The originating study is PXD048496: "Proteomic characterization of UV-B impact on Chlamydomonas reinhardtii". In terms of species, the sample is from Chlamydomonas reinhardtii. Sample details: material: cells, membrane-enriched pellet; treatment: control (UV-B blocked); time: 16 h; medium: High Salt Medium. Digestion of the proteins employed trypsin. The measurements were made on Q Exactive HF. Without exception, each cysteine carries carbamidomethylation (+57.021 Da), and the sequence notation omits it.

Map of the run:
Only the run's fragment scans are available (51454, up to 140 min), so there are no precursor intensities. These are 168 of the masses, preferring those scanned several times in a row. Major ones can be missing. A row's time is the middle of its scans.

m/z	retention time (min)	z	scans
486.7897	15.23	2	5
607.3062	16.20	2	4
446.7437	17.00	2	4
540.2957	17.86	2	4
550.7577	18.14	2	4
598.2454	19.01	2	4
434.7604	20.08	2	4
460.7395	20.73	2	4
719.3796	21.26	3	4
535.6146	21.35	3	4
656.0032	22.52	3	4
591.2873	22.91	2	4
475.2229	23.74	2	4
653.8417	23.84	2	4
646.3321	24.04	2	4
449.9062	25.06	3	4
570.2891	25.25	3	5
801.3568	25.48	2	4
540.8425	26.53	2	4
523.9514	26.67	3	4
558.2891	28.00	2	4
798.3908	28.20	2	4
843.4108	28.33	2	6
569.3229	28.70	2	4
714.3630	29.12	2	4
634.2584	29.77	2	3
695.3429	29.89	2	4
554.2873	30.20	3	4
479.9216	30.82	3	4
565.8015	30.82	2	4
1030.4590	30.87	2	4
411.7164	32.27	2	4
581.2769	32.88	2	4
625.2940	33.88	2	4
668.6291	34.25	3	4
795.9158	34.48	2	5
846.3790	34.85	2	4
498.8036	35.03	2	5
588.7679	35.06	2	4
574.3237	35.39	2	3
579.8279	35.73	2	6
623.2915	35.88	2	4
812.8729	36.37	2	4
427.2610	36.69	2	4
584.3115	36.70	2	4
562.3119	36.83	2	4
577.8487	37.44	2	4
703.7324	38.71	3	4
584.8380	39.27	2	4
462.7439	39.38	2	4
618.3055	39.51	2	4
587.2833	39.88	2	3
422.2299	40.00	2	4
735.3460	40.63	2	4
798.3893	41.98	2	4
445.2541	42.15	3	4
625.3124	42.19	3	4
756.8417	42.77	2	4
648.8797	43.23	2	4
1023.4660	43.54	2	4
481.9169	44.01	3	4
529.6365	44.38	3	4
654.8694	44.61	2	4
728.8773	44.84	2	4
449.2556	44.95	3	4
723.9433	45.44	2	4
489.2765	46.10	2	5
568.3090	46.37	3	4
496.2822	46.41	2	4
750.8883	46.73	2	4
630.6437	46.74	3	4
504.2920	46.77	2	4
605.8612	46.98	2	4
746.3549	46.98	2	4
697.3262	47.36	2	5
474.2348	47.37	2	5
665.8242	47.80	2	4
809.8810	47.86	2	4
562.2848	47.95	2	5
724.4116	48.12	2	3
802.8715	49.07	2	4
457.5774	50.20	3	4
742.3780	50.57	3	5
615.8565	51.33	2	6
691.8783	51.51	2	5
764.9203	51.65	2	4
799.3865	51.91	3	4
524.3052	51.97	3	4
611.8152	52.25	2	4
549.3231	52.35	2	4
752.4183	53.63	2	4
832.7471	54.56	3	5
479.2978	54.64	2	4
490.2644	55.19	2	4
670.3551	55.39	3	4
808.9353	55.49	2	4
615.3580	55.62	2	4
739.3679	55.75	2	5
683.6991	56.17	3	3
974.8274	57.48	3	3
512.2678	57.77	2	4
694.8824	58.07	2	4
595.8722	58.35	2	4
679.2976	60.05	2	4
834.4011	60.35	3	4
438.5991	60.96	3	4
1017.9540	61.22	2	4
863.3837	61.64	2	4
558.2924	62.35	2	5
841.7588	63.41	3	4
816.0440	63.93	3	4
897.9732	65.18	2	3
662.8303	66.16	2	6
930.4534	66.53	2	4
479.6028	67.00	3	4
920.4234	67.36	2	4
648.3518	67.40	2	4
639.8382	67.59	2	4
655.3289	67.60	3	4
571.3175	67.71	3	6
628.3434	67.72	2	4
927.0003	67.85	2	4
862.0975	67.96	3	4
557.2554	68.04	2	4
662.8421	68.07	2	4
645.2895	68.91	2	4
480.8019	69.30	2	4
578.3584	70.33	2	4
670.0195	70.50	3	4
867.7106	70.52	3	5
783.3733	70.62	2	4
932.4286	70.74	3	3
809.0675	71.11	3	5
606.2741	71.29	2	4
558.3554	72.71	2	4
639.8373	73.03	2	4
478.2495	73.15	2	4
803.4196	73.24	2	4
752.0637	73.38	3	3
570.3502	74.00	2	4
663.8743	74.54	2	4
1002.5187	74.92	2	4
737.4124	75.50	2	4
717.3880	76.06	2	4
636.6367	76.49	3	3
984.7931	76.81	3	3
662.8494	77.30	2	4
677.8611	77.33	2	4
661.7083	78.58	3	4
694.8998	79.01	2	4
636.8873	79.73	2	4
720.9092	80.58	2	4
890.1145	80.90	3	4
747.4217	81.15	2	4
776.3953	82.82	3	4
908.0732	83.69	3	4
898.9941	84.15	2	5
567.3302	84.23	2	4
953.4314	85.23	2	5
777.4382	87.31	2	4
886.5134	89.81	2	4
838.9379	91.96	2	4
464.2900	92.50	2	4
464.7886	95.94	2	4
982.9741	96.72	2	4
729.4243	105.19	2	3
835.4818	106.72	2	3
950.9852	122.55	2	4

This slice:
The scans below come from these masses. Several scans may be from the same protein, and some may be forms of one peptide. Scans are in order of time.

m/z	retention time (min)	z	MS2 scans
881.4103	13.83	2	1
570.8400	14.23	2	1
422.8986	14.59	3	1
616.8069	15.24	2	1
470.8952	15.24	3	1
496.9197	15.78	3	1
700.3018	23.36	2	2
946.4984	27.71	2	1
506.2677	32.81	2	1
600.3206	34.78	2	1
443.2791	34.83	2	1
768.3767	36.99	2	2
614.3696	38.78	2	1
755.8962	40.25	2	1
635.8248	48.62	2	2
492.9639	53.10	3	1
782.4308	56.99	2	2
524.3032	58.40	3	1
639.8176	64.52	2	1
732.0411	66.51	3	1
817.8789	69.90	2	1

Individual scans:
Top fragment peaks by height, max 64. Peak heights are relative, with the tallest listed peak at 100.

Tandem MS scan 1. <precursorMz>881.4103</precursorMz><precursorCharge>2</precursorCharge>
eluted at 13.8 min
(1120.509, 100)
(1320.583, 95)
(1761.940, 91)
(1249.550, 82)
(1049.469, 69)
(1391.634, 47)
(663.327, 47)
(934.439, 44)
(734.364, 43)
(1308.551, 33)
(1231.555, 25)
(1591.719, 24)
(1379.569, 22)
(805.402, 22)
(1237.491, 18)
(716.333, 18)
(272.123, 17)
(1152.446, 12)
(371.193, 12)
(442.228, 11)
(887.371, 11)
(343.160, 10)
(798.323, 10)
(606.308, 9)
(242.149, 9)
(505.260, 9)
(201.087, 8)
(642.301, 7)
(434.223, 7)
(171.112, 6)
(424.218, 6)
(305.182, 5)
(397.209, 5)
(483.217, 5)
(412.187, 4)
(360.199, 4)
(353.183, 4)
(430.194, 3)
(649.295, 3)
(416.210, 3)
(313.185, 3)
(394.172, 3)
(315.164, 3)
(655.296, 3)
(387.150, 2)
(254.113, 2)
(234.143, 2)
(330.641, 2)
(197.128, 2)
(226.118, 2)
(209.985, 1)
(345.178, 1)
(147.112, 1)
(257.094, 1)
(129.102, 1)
Peptide: AVAEAAEADEAAGTAEASK
Probability correct: 0.99
Protein: Ribosome biogenesis protein WDR12 homolog (CHLRE_17g710100v5, A0A2K3CPH6)
Fragment annotation: y1 (147.112), y2 (234.143), y3 (305.182), y4 (434.223), y5 (505.260), y6 (606.308), y7 (663.327), y8 (734.364), y9 (805.402), y10 (934.439), y11 (1049.469), y12 (1120.509), y13 (1249.550), y14 (1320.583), y15 (1391.634), y17 (1591.719), b2 (171.112), b3 (242.149), b4 (371.193), b5 (442.228), b7 (642.301), y1-18 (129.102), y4-18 (416.210), y13-18 (1231.555), b4-18 (353.183), b5-18 (424.218), internal AE (201.087), internal AEA-18 (254.113), internal AEA (272.123), internal AEAA (343.160), internal AEAD (387.150)

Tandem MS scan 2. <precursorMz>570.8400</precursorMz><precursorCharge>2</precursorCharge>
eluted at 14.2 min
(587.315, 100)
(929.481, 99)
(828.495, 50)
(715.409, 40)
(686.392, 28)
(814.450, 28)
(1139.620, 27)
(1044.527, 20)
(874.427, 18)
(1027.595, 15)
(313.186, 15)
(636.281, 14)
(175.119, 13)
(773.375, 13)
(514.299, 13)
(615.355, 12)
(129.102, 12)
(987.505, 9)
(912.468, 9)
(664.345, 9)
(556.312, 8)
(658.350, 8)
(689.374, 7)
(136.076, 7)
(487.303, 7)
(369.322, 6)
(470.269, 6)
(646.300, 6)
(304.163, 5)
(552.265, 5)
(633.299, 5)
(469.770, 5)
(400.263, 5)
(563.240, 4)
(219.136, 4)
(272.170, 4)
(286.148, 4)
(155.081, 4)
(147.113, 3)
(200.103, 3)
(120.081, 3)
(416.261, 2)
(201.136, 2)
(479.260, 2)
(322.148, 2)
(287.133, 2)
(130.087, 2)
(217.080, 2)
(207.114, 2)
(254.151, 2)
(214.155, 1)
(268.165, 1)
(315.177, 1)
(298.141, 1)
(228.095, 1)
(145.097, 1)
Peptide: IAQLKPLSDR
Probability correct: 0.99
Protein: 20 kDa chaperonin, chloroplastic (CHLRE_08g358562v5, A0A2K3DG79)
Fragment annotation: y1 (175.119), y5 (587.315), y6 (715.409), y7 (828.495), y9 (1027.595), y9^2 (514.299), b3 (313.186), y8-18^2 (469.770), y8-17^2 (470.269)
Likely interfering peptide: VLDQAQALQR, charge 2, m/z 571.32; its peaks: y3 (416.261), y5 (615.355), y6 (686.392), y7 (814.450), y8 (929.481)

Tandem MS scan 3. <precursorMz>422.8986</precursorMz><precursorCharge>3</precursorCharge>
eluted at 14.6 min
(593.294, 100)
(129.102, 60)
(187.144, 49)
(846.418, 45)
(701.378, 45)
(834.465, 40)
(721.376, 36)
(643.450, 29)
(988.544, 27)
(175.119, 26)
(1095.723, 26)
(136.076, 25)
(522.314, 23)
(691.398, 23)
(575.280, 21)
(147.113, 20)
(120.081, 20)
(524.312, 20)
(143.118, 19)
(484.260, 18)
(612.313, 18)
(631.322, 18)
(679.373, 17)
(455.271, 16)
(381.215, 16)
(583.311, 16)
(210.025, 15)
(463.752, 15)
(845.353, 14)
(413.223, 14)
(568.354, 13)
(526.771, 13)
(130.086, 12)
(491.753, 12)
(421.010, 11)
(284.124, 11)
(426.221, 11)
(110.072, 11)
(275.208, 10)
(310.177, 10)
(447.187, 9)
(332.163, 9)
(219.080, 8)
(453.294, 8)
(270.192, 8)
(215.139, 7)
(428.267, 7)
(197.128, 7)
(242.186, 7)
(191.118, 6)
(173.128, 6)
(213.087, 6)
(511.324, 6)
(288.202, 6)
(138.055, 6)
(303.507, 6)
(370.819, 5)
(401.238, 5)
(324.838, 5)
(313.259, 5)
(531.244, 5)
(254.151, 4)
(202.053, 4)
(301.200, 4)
Peptide: TLAM[Oxidation]IKPDAYK
Probability correct: 0.99
Protein: Nucleoside diphosphate kinase (CHLRE_12g558700v5, A8JGW5)
Fragment annotation: y1 (147.113), y2 (310.177), y3 (381.215), y5 (593.294), y6 (721.376), y7 (834.465), y9^2 (526.771), y10^2 (583.311), b2 (215.139), y1-18 (129.102), y1-17 (130.086), y5-18 (575.280), y9-64 (988.544), b2-18 (197.128), a2 (187.144), internal PDA (284.124), internal LAM[Oxidation] (332.163), internal PDAY (447.187), imm Y (136.076)

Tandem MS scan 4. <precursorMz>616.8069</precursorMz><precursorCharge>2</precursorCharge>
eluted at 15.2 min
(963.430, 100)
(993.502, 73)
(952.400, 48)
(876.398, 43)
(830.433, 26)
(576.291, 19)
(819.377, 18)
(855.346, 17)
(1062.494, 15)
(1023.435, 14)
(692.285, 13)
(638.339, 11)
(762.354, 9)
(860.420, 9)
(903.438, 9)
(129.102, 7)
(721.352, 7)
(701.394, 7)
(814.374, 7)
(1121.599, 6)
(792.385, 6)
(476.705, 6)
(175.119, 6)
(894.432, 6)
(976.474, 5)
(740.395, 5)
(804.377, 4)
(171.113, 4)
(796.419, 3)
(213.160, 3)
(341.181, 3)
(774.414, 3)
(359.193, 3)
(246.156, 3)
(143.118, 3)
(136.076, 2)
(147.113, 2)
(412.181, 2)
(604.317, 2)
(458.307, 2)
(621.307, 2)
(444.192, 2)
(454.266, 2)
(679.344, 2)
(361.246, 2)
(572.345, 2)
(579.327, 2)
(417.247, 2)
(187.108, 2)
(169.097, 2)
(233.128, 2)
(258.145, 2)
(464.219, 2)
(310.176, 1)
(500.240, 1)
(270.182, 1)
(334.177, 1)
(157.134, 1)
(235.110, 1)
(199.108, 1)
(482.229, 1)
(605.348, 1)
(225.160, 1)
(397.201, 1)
Peptide: GLVSGGADCQLR
Probability correct: 0.99
Protein: Ribosome biogenesis protein WDR12 homolog (CHLRE_17g710100v5, A0A2K3CPH6)
Fragment annotation: y1 (175.119), y4 (576.291), y6 (762.354), y7 (819.377), y8 (876.398), y9 (963.430), y10 (1062.494), b2 (171.113), b3 (270.182), a2 (143.118)

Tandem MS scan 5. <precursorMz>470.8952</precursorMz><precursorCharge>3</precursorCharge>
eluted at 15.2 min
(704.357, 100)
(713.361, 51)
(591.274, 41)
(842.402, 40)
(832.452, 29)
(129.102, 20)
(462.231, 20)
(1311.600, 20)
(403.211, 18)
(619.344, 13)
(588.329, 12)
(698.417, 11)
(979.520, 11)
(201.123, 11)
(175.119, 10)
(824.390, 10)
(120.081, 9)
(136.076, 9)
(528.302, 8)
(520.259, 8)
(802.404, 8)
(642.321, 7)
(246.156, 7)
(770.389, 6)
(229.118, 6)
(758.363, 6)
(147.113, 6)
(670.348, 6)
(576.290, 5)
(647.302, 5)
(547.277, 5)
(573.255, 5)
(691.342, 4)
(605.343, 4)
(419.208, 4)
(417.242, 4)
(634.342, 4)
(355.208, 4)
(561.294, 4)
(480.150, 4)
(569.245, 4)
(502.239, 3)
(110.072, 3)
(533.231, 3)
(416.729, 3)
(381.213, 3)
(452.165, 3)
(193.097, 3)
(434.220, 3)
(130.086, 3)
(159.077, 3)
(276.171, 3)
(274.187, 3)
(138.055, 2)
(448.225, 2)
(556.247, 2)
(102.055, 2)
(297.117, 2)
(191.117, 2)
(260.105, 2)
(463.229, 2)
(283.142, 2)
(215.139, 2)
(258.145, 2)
Peptide: VCGDFKLESEAR
Probability correct: 0.99
Protein: Pherophorin domain-containing protein (CHLRE_05g238687v5, A0A2K3DT09)
Fragment annotation: y1 (175.119), y2 (246.156), y4 (462.231), y5 (591.274), y6 (704.357), y7 (832.452), y7^2 (416.729), y8 (979.520), y10^2 (576.290), y11 (1311.600), b2 (260.105), y11-18^2 (647.302), internal FK (276.171), imm E (102.055), imm F (120.081)
Likely interfering peptide: VEANFAYK, charge 2, m/z 471.24; its peaks: y1 (147.113), b2 (229.118), y3 (381.213), y5 (642.321), y6 (713.361), y7 (842.402)

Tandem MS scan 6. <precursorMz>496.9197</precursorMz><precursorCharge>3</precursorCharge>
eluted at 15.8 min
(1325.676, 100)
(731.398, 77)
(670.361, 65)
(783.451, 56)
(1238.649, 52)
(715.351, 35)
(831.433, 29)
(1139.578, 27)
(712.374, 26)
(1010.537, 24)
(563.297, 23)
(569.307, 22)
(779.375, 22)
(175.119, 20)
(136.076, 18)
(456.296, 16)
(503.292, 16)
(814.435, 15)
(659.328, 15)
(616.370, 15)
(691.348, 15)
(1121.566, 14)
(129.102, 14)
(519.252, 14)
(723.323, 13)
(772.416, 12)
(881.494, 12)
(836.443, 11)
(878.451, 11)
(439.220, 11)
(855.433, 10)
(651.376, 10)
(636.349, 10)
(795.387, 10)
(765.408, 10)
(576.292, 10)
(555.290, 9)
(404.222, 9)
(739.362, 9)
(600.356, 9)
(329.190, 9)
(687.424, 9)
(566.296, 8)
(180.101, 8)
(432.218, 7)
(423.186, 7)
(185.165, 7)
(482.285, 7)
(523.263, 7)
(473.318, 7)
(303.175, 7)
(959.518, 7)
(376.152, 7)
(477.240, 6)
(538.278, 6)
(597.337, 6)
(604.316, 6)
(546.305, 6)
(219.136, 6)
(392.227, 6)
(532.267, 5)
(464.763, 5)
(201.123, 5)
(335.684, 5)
Peptide: YSVEEGRLPEGPR
Probability correct: 0.99
Protein: NADP-dependent oxidoreductase domain-containing protein (CHLRE_04g216350v5, A0A2K3DTP5)
Fragment annotation: y1 (175.119), y3 (329.190), y5 (555.290), y8 (881.494), y9 (1010.537), y10 (1139.578), y11 (1238.649), y12 (1325.676), y7-17^2 (404.222), y10-18 (1121.566), imm Y (136.076)

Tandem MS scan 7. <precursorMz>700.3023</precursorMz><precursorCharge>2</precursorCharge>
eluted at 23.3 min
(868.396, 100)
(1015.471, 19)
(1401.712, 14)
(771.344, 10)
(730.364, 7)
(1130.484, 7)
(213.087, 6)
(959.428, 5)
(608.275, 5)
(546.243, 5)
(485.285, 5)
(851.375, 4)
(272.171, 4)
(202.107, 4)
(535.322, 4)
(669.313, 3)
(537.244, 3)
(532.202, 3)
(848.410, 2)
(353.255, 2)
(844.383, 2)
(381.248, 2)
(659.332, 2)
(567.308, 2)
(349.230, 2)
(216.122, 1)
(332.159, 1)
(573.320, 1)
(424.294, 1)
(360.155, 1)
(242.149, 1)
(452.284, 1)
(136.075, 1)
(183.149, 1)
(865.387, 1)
Peptide: GDPDFPYATCTR
Probability correct: 0.99
Protein: Pherophorin domain-containing protein (CHLRE_05g238687v5, A0A2K3DT09)
Fragment annotation: y4 (537.244), y5 (608.275), y6 (771.344), y7 (868.396), y8 (1015.471), y9 (1130.484), b5 (532.202), y7-17 (851.375), internal DP (213.087), internal PYA (332.159), internal PDF (360.155), imm Y (136.075)

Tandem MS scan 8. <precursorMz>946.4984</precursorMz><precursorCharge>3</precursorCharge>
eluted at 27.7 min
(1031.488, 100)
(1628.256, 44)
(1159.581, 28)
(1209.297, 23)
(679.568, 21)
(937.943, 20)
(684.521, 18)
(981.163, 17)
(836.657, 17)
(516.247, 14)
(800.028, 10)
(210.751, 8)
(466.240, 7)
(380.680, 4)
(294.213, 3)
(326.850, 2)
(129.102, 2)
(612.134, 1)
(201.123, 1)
Peptide: VTATIN[Deamidated]GKPTPQAADIVKPPNAADYQR
Probability correct: 0.55
Not ruled out: something else (0.45)
Protein: Pherophorin domain-containing protein (CHLRE_05g238687v5, A0A2K3DT09), if the peptide is right
Fragment annotation: y3 (466.240), y9 (1031.488), y9^2 (516.247), y10 (1159.581), b2 (201.123)

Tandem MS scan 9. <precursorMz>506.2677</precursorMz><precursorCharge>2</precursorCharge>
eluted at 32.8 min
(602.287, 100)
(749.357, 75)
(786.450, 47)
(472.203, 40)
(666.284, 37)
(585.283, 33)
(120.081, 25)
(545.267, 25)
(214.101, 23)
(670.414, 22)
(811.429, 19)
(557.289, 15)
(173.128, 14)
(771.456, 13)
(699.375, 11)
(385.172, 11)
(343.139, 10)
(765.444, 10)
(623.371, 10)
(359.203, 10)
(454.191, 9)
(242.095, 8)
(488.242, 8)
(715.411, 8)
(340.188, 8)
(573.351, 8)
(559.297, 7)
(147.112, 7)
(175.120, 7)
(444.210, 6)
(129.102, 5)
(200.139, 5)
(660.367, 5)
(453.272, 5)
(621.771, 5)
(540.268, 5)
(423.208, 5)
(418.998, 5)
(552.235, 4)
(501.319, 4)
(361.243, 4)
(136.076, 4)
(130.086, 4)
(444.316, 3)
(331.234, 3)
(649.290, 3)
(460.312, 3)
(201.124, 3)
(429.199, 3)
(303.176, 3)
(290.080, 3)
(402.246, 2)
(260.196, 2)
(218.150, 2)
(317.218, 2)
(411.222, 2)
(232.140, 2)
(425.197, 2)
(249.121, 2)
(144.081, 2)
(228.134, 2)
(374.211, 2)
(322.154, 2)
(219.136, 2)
Peptide: no peptide assigned

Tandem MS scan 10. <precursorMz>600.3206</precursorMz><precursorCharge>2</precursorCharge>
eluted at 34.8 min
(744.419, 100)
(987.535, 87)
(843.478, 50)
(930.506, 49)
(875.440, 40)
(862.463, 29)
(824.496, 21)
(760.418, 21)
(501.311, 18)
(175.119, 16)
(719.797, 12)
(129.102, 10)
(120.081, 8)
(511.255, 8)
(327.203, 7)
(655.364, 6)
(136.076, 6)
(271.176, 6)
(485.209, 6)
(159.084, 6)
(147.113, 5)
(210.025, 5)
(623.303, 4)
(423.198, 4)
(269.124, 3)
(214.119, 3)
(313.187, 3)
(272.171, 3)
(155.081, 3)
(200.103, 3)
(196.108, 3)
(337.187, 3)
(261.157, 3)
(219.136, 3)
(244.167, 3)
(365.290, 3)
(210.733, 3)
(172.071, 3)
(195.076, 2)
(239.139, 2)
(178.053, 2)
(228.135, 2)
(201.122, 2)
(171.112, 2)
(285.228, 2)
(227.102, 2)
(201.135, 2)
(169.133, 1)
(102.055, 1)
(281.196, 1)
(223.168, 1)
Peptide: NPGSVGWALAAR picked at isotope +1
Probability correct: 0.99
Protein: FAD-dependent oxidoreductase domain-containing protein 1 (CHLRE_07g346800v5, A0A2K3DL07)
Fragment annotation: y1 (175.119), y5 (501.311), y7 (744.419), y8 (843.478), y9 (930.506), y10 (987.535), b3 (269.124), b2-17 (195.076), internal PG (155.081), internal ALAA (327.203)

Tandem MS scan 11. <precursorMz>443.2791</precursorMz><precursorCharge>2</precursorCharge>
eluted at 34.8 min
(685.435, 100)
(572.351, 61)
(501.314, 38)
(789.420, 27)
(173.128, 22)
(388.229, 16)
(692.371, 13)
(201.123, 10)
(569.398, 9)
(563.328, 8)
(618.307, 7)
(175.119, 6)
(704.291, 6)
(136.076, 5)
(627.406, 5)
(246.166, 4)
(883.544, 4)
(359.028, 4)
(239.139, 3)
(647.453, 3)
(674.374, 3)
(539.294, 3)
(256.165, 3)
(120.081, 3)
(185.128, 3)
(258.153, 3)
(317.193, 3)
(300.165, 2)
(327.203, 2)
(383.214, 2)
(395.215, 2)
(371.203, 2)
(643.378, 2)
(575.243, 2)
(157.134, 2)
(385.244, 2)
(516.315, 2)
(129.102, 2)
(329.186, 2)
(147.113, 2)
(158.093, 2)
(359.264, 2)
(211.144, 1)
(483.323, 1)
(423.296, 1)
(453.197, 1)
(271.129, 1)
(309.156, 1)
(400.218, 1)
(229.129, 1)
Peptide: SILALAAAR
Probability correct: 0.99
Protein: FAS1 domain-containing protein (CHLRE_06g278170v5, A0A2K3DP33)
Fragment annotation: y1 (175.119), y3 (317.193), y4 (388.229), y5 (501.314), y6 (572.351), y7 (685.435), b2 (201.123), b4 (385.244), y1-17 (158.093), y2-17 (229.129), y3-17 (300.165), y4-17 (371.203), a2 (173.128), internal LA-28 (157.134), internal LA (185.128), internal ALA (256.165), internal ALAA (327.203)

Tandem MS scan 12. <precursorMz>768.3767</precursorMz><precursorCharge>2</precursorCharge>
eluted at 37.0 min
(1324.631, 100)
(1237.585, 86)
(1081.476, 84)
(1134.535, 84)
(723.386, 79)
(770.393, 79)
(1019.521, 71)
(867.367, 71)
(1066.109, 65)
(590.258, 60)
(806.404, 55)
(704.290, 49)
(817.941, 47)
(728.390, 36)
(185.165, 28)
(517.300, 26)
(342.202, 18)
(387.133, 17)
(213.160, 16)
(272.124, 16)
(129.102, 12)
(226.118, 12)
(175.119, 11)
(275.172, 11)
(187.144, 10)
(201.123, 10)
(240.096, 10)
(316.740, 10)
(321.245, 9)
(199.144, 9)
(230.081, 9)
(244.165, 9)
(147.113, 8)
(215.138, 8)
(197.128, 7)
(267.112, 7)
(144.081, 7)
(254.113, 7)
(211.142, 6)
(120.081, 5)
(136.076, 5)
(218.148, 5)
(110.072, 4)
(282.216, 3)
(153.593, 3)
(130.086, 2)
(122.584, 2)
Peptide: VIELDVYNGPECK
Probability correct: 0.99
Protein: Phosphoinositide phospholipase C (plc, I6PEB9)
Fragment annotation: y1 (147.113), y5 (590.258), y7 (867.367), b2 (213.160), b3 (342.202), y1-18 (129.102), y1-17 (130.086), a2 (185.165), internal PEC (387.133), imm Y (136.076)

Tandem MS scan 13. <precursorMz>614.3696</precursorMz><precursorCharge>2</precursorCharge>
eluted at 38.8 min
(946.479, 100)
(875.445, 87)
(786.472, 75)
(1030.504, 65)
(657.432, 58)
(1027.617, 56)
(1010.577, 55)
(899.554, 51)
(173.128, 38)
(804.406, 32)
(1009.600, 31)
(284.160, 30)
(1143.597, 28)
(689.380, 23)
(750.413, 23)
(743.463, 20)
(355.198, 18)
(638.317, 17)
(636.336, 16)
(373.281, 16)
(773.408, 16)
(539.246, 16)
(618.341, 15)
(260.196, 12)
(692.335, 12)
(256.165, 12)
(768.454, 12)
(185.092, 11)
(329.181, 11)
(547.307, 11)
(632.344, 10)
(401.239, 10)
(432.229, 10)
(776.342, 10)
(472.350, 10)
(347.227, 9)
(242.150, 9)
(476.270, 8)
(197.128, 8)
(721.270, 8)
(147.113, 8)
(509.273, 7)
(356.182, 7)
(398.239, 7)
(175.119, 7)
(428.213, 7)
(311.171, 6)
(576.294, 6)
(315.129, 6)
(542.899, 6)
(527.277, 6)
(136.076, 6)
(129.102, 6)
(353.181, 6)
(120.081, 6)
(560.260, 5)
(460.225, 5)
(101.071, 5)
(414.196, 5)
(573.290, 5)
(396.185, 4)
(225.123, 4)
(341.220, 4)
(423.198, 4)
Peptide: TVQLEGQVLLK
Probability correct: 0.99
Protein: Eukaryotic translation initiation factor 3 subunit H (CHLRE_16g676314v5, A8JBC8)
Fragment annotation: y1 (147.113), y2 (260.196), y3 (373.281), y4 (472.350), y6 (657.432), y7 (786.472), y8 (899.554), y9 (1027.617), b3 (329.181), y1-18 (129.102), y7-18 (768.454), y9-18 (1009.600), y9-17 (1010.577), b3-18 (311.171), a2 (173.128), internal EGQ (315.129), internal VQL (341.220), internal GQVL (398.239), internal EGQV (414.196), internal QLEG (428.213), imm Q (101.071)

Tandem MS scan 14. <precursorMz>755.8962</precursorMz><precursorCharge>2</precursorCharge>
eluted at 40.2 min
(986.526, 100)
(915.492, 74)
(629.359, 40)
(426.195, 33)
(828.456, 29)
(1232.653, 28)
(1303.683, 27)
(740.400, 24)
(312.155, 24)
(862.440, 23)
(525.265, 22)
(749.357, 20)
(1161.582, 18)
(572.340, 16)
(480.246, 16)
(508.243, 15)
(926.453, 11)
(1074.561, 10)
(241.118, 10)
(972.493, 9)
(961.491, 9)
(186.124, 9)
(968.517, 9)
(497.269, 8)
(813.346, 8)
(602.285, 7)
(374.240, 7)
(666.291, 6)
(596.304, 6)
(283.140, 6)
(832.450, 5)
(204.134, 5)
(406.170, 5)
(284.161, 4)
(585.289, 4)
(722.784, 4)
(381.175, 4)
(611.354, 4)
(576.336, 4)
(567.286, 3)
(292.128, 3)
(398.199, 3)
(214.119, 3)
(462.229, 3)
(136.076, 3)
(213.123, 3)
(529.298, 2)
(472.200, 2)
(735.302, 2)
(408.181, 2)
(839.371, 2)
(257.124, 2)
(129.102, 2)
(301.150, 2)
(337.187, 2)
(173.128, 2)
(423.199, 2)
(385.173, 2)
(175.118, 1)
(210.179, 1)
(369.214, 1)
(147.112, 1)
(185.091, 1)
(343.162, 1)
Peptide: EAPQVADELQAALR
Probability correct: 0.90
Protein: Uncharacterized protein (CHLRE_06g267600v5, A8HWI0)
Fragment annotation: y1 (175.118), y8 (915.492), y9 (986.526), b4 (426.195), b5 (525.265), b6 (596.304), y9-18 (968.517), b4-18 (408.181), b5-17 (508.243), a5 (497.269)
Likely interfering peptide: NVSIYQQQASALEANASKDVK, charge 3, m/z 755.39; its peaks: y1 (147.112), b2 (214.119), b3 (301.150), y5 (576.336), y8 (832.450), y9 (961.491), y12 (1232.653), y13 (1303.683)

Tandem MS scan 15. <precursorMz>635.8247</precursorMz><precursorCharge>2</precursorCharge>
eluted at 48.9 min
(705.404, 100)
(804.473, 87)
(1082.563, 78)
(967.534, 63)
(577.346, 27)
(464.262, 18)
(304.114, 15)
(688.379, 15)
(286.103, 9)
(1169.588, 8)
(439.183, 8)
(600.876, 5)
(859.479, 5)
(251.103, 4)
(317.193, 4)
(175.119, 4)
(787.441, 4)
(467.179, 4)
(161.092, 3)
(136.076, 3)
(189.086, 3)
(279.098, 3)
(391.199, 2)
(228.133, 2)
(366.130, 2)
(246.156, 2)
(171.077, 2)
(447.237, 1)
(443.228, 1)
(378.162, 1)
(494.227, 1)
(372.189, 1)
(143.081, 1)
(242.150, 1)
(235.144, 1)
Peptide: TSDYVQLFAAR
Probability correct: 0.99
Protein: Uncharacterized protein (CHLRE_08g360900v5, A8J493)
Fragment annotation: y1 (175.119), y2 (246.156), y3 (317.193), y4 (464.262), y5 (577.346), y6 (705.404), y7 (804.473), y8 (967.534), y9 (1082.563), y10 (1169.588), b2 (189.086), b3 (304.114), b4 (467.179), y4-17 (447.237), y6-17 (688.379), y7-17 (787.441), b2-18 (171.077), b3-18 (286.103), a2 (161.092), a4 (439.183), internal AA (143.081), internal VQ (228.133), internal QL (242.150), internal DY-28 (251.103), internal DY (279.098), internal SDY (366.130), internal YVQ (391.199), imm Y (136.076)

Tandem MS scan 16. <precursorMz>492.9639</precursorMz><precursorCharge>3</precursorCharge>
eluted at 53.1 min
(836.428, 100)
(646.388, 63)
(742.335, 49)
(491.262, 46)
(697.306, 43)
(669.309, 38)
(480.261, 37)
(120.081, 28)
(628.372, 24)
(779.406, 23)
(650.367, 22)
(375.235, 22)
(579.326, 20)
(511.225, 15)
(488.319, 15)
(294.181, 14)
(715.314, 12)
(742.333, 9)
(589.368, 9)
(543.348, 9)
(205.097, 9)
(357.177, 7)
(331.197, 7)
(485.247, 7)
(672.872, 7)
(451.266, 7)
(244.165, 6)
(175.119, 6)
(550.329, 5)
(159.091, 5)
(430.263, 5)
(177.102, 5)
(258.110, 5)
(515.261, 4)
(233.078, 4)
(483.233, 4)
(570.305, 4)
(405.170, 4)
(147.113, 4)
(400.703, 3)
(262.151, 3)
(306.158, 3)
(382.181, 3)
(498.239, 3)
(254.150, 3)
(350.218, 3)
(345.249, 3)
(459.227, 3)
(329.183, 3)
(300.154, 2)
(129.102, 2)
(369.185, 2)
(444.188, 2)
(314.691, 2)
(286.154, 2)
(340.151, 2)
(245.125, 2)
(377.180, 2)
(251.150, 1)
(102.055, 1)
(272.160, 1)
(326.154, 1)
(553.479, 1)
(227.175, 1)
Peptide: SIIHVIDGVIVSPK
Probability correct: 0.90
Protein: FAS1 domain-containing protein (CHLRE_06g278170v5, A0A2K3DP33)
Fragment annotation: y1 (147.113), y2 (244.165), y3 (331.197), y4 (430.263), y5 (543.348), y7^2 (350.218), b4 (451.266), b5 (550.329), y1-18 (129.102)
Likely interfering peptide: FGEAVWFK, charge 2, m/z 492.25; its peaks: b2 (205.097), y2 (294.181), y3 (480.261), y4 (579.326), y5 (650.367), y6 (779.406), y7 (836.428)

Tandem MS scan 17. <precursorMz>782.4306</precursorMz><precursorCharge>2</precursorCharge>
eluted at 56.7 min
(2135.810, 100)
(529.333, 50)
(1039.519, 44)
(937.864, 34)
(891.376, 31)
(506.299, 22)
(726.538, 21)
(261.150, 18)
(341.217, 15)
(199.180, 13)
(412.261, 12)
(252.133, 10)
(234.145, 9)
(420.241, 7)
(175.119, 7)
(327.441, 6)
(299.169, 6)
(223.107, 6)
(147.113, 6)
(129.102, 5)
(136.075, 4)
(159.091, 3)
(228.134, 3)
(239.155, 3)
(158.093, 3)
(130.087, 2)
Peptide: IINAICQSGFLISK
Probability correct: 0.90
Protein: Nucleoside diphosphate kinase (CHLRE_12g558700v5, A8JGW5)
Fragment annotation: y1 (147.113), y2 (234.145), y9 (1039.519), b3 (341.217), b4 (412.261), y1-18 (129.102), y1-17 (130.087), a2 (199.180), internal INA (299.169)

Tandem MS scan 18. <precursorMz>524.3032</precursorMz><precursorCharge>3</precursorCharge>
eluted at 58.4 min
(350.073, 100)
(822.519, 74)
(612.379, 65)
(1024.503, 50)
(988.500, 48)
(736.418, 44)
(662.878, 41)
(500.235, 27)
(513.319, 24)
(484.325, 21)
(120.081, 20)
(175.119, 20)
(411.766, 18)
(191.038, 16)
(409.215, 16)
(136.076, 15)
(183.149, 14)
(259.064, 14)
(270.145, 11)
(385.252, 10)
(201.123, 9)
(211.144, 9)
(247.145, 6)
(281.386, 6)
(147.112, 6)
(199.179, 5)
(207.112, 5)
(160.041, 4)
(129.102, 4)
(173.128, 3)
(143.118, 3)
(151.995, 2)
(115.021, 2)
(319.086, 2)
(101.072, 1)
Peptide: VFLLRDDEVPLVR
Probability correct: 0.90
Protein: Peptidase M16 C-terminal domain-containing protein (CHLRE_12g522050v5, A0A2K3D459)
Fragment annotation: y1 (175.119), y4 (484.325), y11^2 (662.878), y12^2 (736.418), b2 (247.145), imm F (120.081)

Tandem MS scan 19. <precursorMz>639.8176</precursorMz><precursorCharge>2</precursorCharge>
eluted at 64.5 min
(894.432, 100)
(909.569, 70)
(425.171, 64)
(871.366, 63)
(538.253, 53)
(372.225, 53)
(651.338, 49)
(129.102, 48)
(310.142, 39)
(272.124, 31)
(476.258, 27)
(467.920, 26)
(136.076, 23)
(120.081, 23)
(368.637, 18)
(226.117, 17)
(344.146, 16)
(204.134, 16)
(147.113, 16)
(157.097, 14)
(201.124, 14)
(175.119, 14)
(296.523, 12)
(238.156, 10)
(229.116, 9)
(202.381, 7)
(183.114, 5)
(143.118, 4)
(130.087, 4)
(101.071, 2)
Peptide: GVDLDQLLDM[Dioxidation]K
Probability correct: 0.90
Protein: Uncharacterized protein (CHLRE_08g360900v5, A8J493)
Fragment annotation: y1 (147.113), y2 (310.142), y3 (425.171), y4 (538.253), y5 (651.338), y7 (894.432), b2 (157.097), b3 (272.124), y1-17 (130.087), a2 (129.102), internal DL-28 (201.124), internal DL (229.116), internal DLD (344.146), imm Q (101.071)

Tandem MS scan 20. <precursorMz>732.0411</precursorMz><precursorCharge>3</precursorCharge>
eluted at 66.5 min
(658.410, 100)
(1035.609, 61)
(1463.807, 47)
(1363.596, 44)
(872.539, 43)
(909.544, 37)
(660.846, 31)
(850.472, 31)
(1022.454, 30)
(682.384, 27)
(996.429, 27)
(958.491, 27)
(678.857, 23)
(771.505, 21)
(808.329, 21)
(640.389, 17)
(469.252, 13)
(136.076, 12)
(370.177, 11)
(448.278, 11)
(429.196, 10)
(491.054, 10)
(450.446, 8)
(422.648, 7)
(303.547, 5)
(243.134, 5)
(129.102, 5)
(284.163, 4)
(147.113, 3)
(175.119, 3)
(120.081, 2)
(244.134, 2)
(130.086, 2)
Peptide: TNHADADTLGYYTLPLSTLK
Probability correct: 0.90
Protein: Phosphoinositide phospholipase C (plc, I6PEB9)
Fragment annotation: y1 (147.113), y4 (448.278), y6 (658.410), y7 (771.505), y8 (872.539), y9 (1035.609), b10 (996.429), y1-18 (129.102), y1-17 (130.086), b8-18 (808.329), imm Y (136.076)

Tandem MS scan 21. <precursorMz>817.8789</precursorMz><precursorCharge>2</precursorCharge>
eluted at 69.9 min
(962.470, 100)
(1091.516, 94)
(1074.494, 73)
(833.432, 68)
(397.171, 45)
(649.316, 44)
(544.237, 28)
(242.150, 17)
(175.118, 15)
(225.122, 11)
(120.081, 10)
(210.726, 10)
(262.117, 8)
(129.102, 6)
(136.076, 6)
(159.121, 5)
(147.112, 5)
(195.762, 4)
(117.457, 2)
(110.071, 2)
Peptide: [Gln->pyro-Glu]-QLGDFEEALEGCKR
Probability correct: 0.99
Protein: Uncharacterized protein (CHLRE_05g246950v5, A0A2K3DS55)
Fragment annotation: y1 (175.118), y5 (649.316), y7 (833.432), y8 (962.470), y9 (1091.516), b2 (225.122), b4 (397.171), b5 (544.237), y9-17 (1074.494), imm F (120.081)

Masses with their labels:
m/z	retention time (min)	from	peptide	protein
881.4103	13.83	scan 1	AVAEAAEADEAAGTAEASK	Ribosome biogenesis protein WDR12 homolog (A0A2K3CPH6)
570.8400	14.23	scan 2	IAQLKPLSDR	20 kDa chaperonin, chloroplastic (A0A2K3DG79)
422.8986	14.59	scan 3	TLAM[Oxidation]IKPDAYK	Nucleoside diphosphate kinase (A8JGW5)
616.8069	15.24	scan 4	GLVSGGADCQLR	Ribosome biogenesis protein WDR12 homolog (A0A2K3CPH6)
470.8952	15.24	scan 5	VCGDFKLESEAR	Pherophorin domain-containing protein (A0A2K3DT09)
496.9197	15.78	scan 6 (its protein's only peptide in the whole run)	YSVEEGRLPEGPR	NADP-dependent oxidoreductase domain-containing protein (A0A2K3DTP5) (rests on one peptide)
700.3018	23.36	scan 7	GDPDFPYATCTR	Pherophorin domain-containing protein (A0A2K3DT09)
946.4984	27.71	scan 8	VTATIN[Deamidated]GKPTPQAADIVKPPNAADYQR (uncertain)	Pherophorin domain-containing protein (A0A2K3DT09), if the peptide is right
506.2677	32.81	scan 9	unknown	-
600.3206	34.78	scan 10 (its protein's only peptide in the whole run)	NPGSVGWALAAR picked at isotope +1	FAD-dependent oxidoreductase domain-containing protein 1 (A0A2K3DL07) (rests on one peptide)
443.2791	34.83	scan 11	SILALAAAR	FAS1 domain-containing protein (A0A2K3DP33)
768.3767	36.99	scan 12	VIELDVYNGPECK	plc
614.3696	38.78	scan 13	TVQLEGQVLLK	Eukaryotic translation initiation factor 3 subunit H (A8JBC8)
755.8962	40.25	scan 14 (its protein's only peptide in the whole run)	EAPQVADELQAALR	Uncharacterized protein (A8HWI0) (rests on one peptide)
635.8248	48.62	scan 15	TSDYVQLFAAR	Uncharacterized protein (A8J493)
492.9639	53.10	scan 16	SIIHVIDGVIVSPK	FAS1 domain-containing protein (A0A2K3DP33)
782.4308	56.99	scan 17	IINAICQSGFLISK	Nucleoside diphosphate kinase (A8JGW5)
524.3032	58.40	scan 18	VFLLRDDEVPLVR	Peptidase M16 C-terminal domain-containing protein (A0A2K3D459)
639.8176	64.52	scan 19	GVDLDQLLDM[Dioxidation]K	Uncharacterized protein (A8J493)
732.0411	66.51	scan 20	TNHADADTLGYYTLPLSTLK	plc
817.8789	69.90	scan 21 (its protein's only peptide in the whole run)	[Gln->pyro-Glu]-QLGDFEEALEGCKR	Uncharacterized protein (A0A2K3DS55) (rests on one peptide)

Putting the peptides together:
- Scans 1 and 4: 2 peptides of Ribosome biogenesis protein WDR12 homolog (CHLRE_17g710100v5, A0A2K3CPH6). These scans cover residues 238-256 and 438-449 of its 458 residues.
- Scans 3 and 17: 2 peptides of Nucleoside diphosphate kinase (CHLRE_12g558700v5, A8JGW5). These scans cover residues 94-104 and 109-122 of its 380 residues.
- Scans 5 and 7: 2 peptides of Pherophorin domain-containing protein (CHLRE_05g238687v5, A0A2K3DT09). These scans cover residues 35-46 and 519-530 of its 768 residues. Scan 8 may belong here too.
- Scans 11 and 16: 2 peptides of FAS1 domain-containing protein (CHLRE_06g278170v5, A0A2K3DP33). These scans cover residues 55-63 and 909-922 of its 1299 residues.
- Scans 12 and 20: 2 peptides of Phosphoinositide phospholipase C (plc, I6PEB9). These scans cover residues 75-87 and 441-460 of its 501 residues.
- Scans 15 and 19: 2 peptides of Uncharacterized protein (CHLRE_08g360900v5, A8J493). These scans cover residues 19-40 of its 145 residues.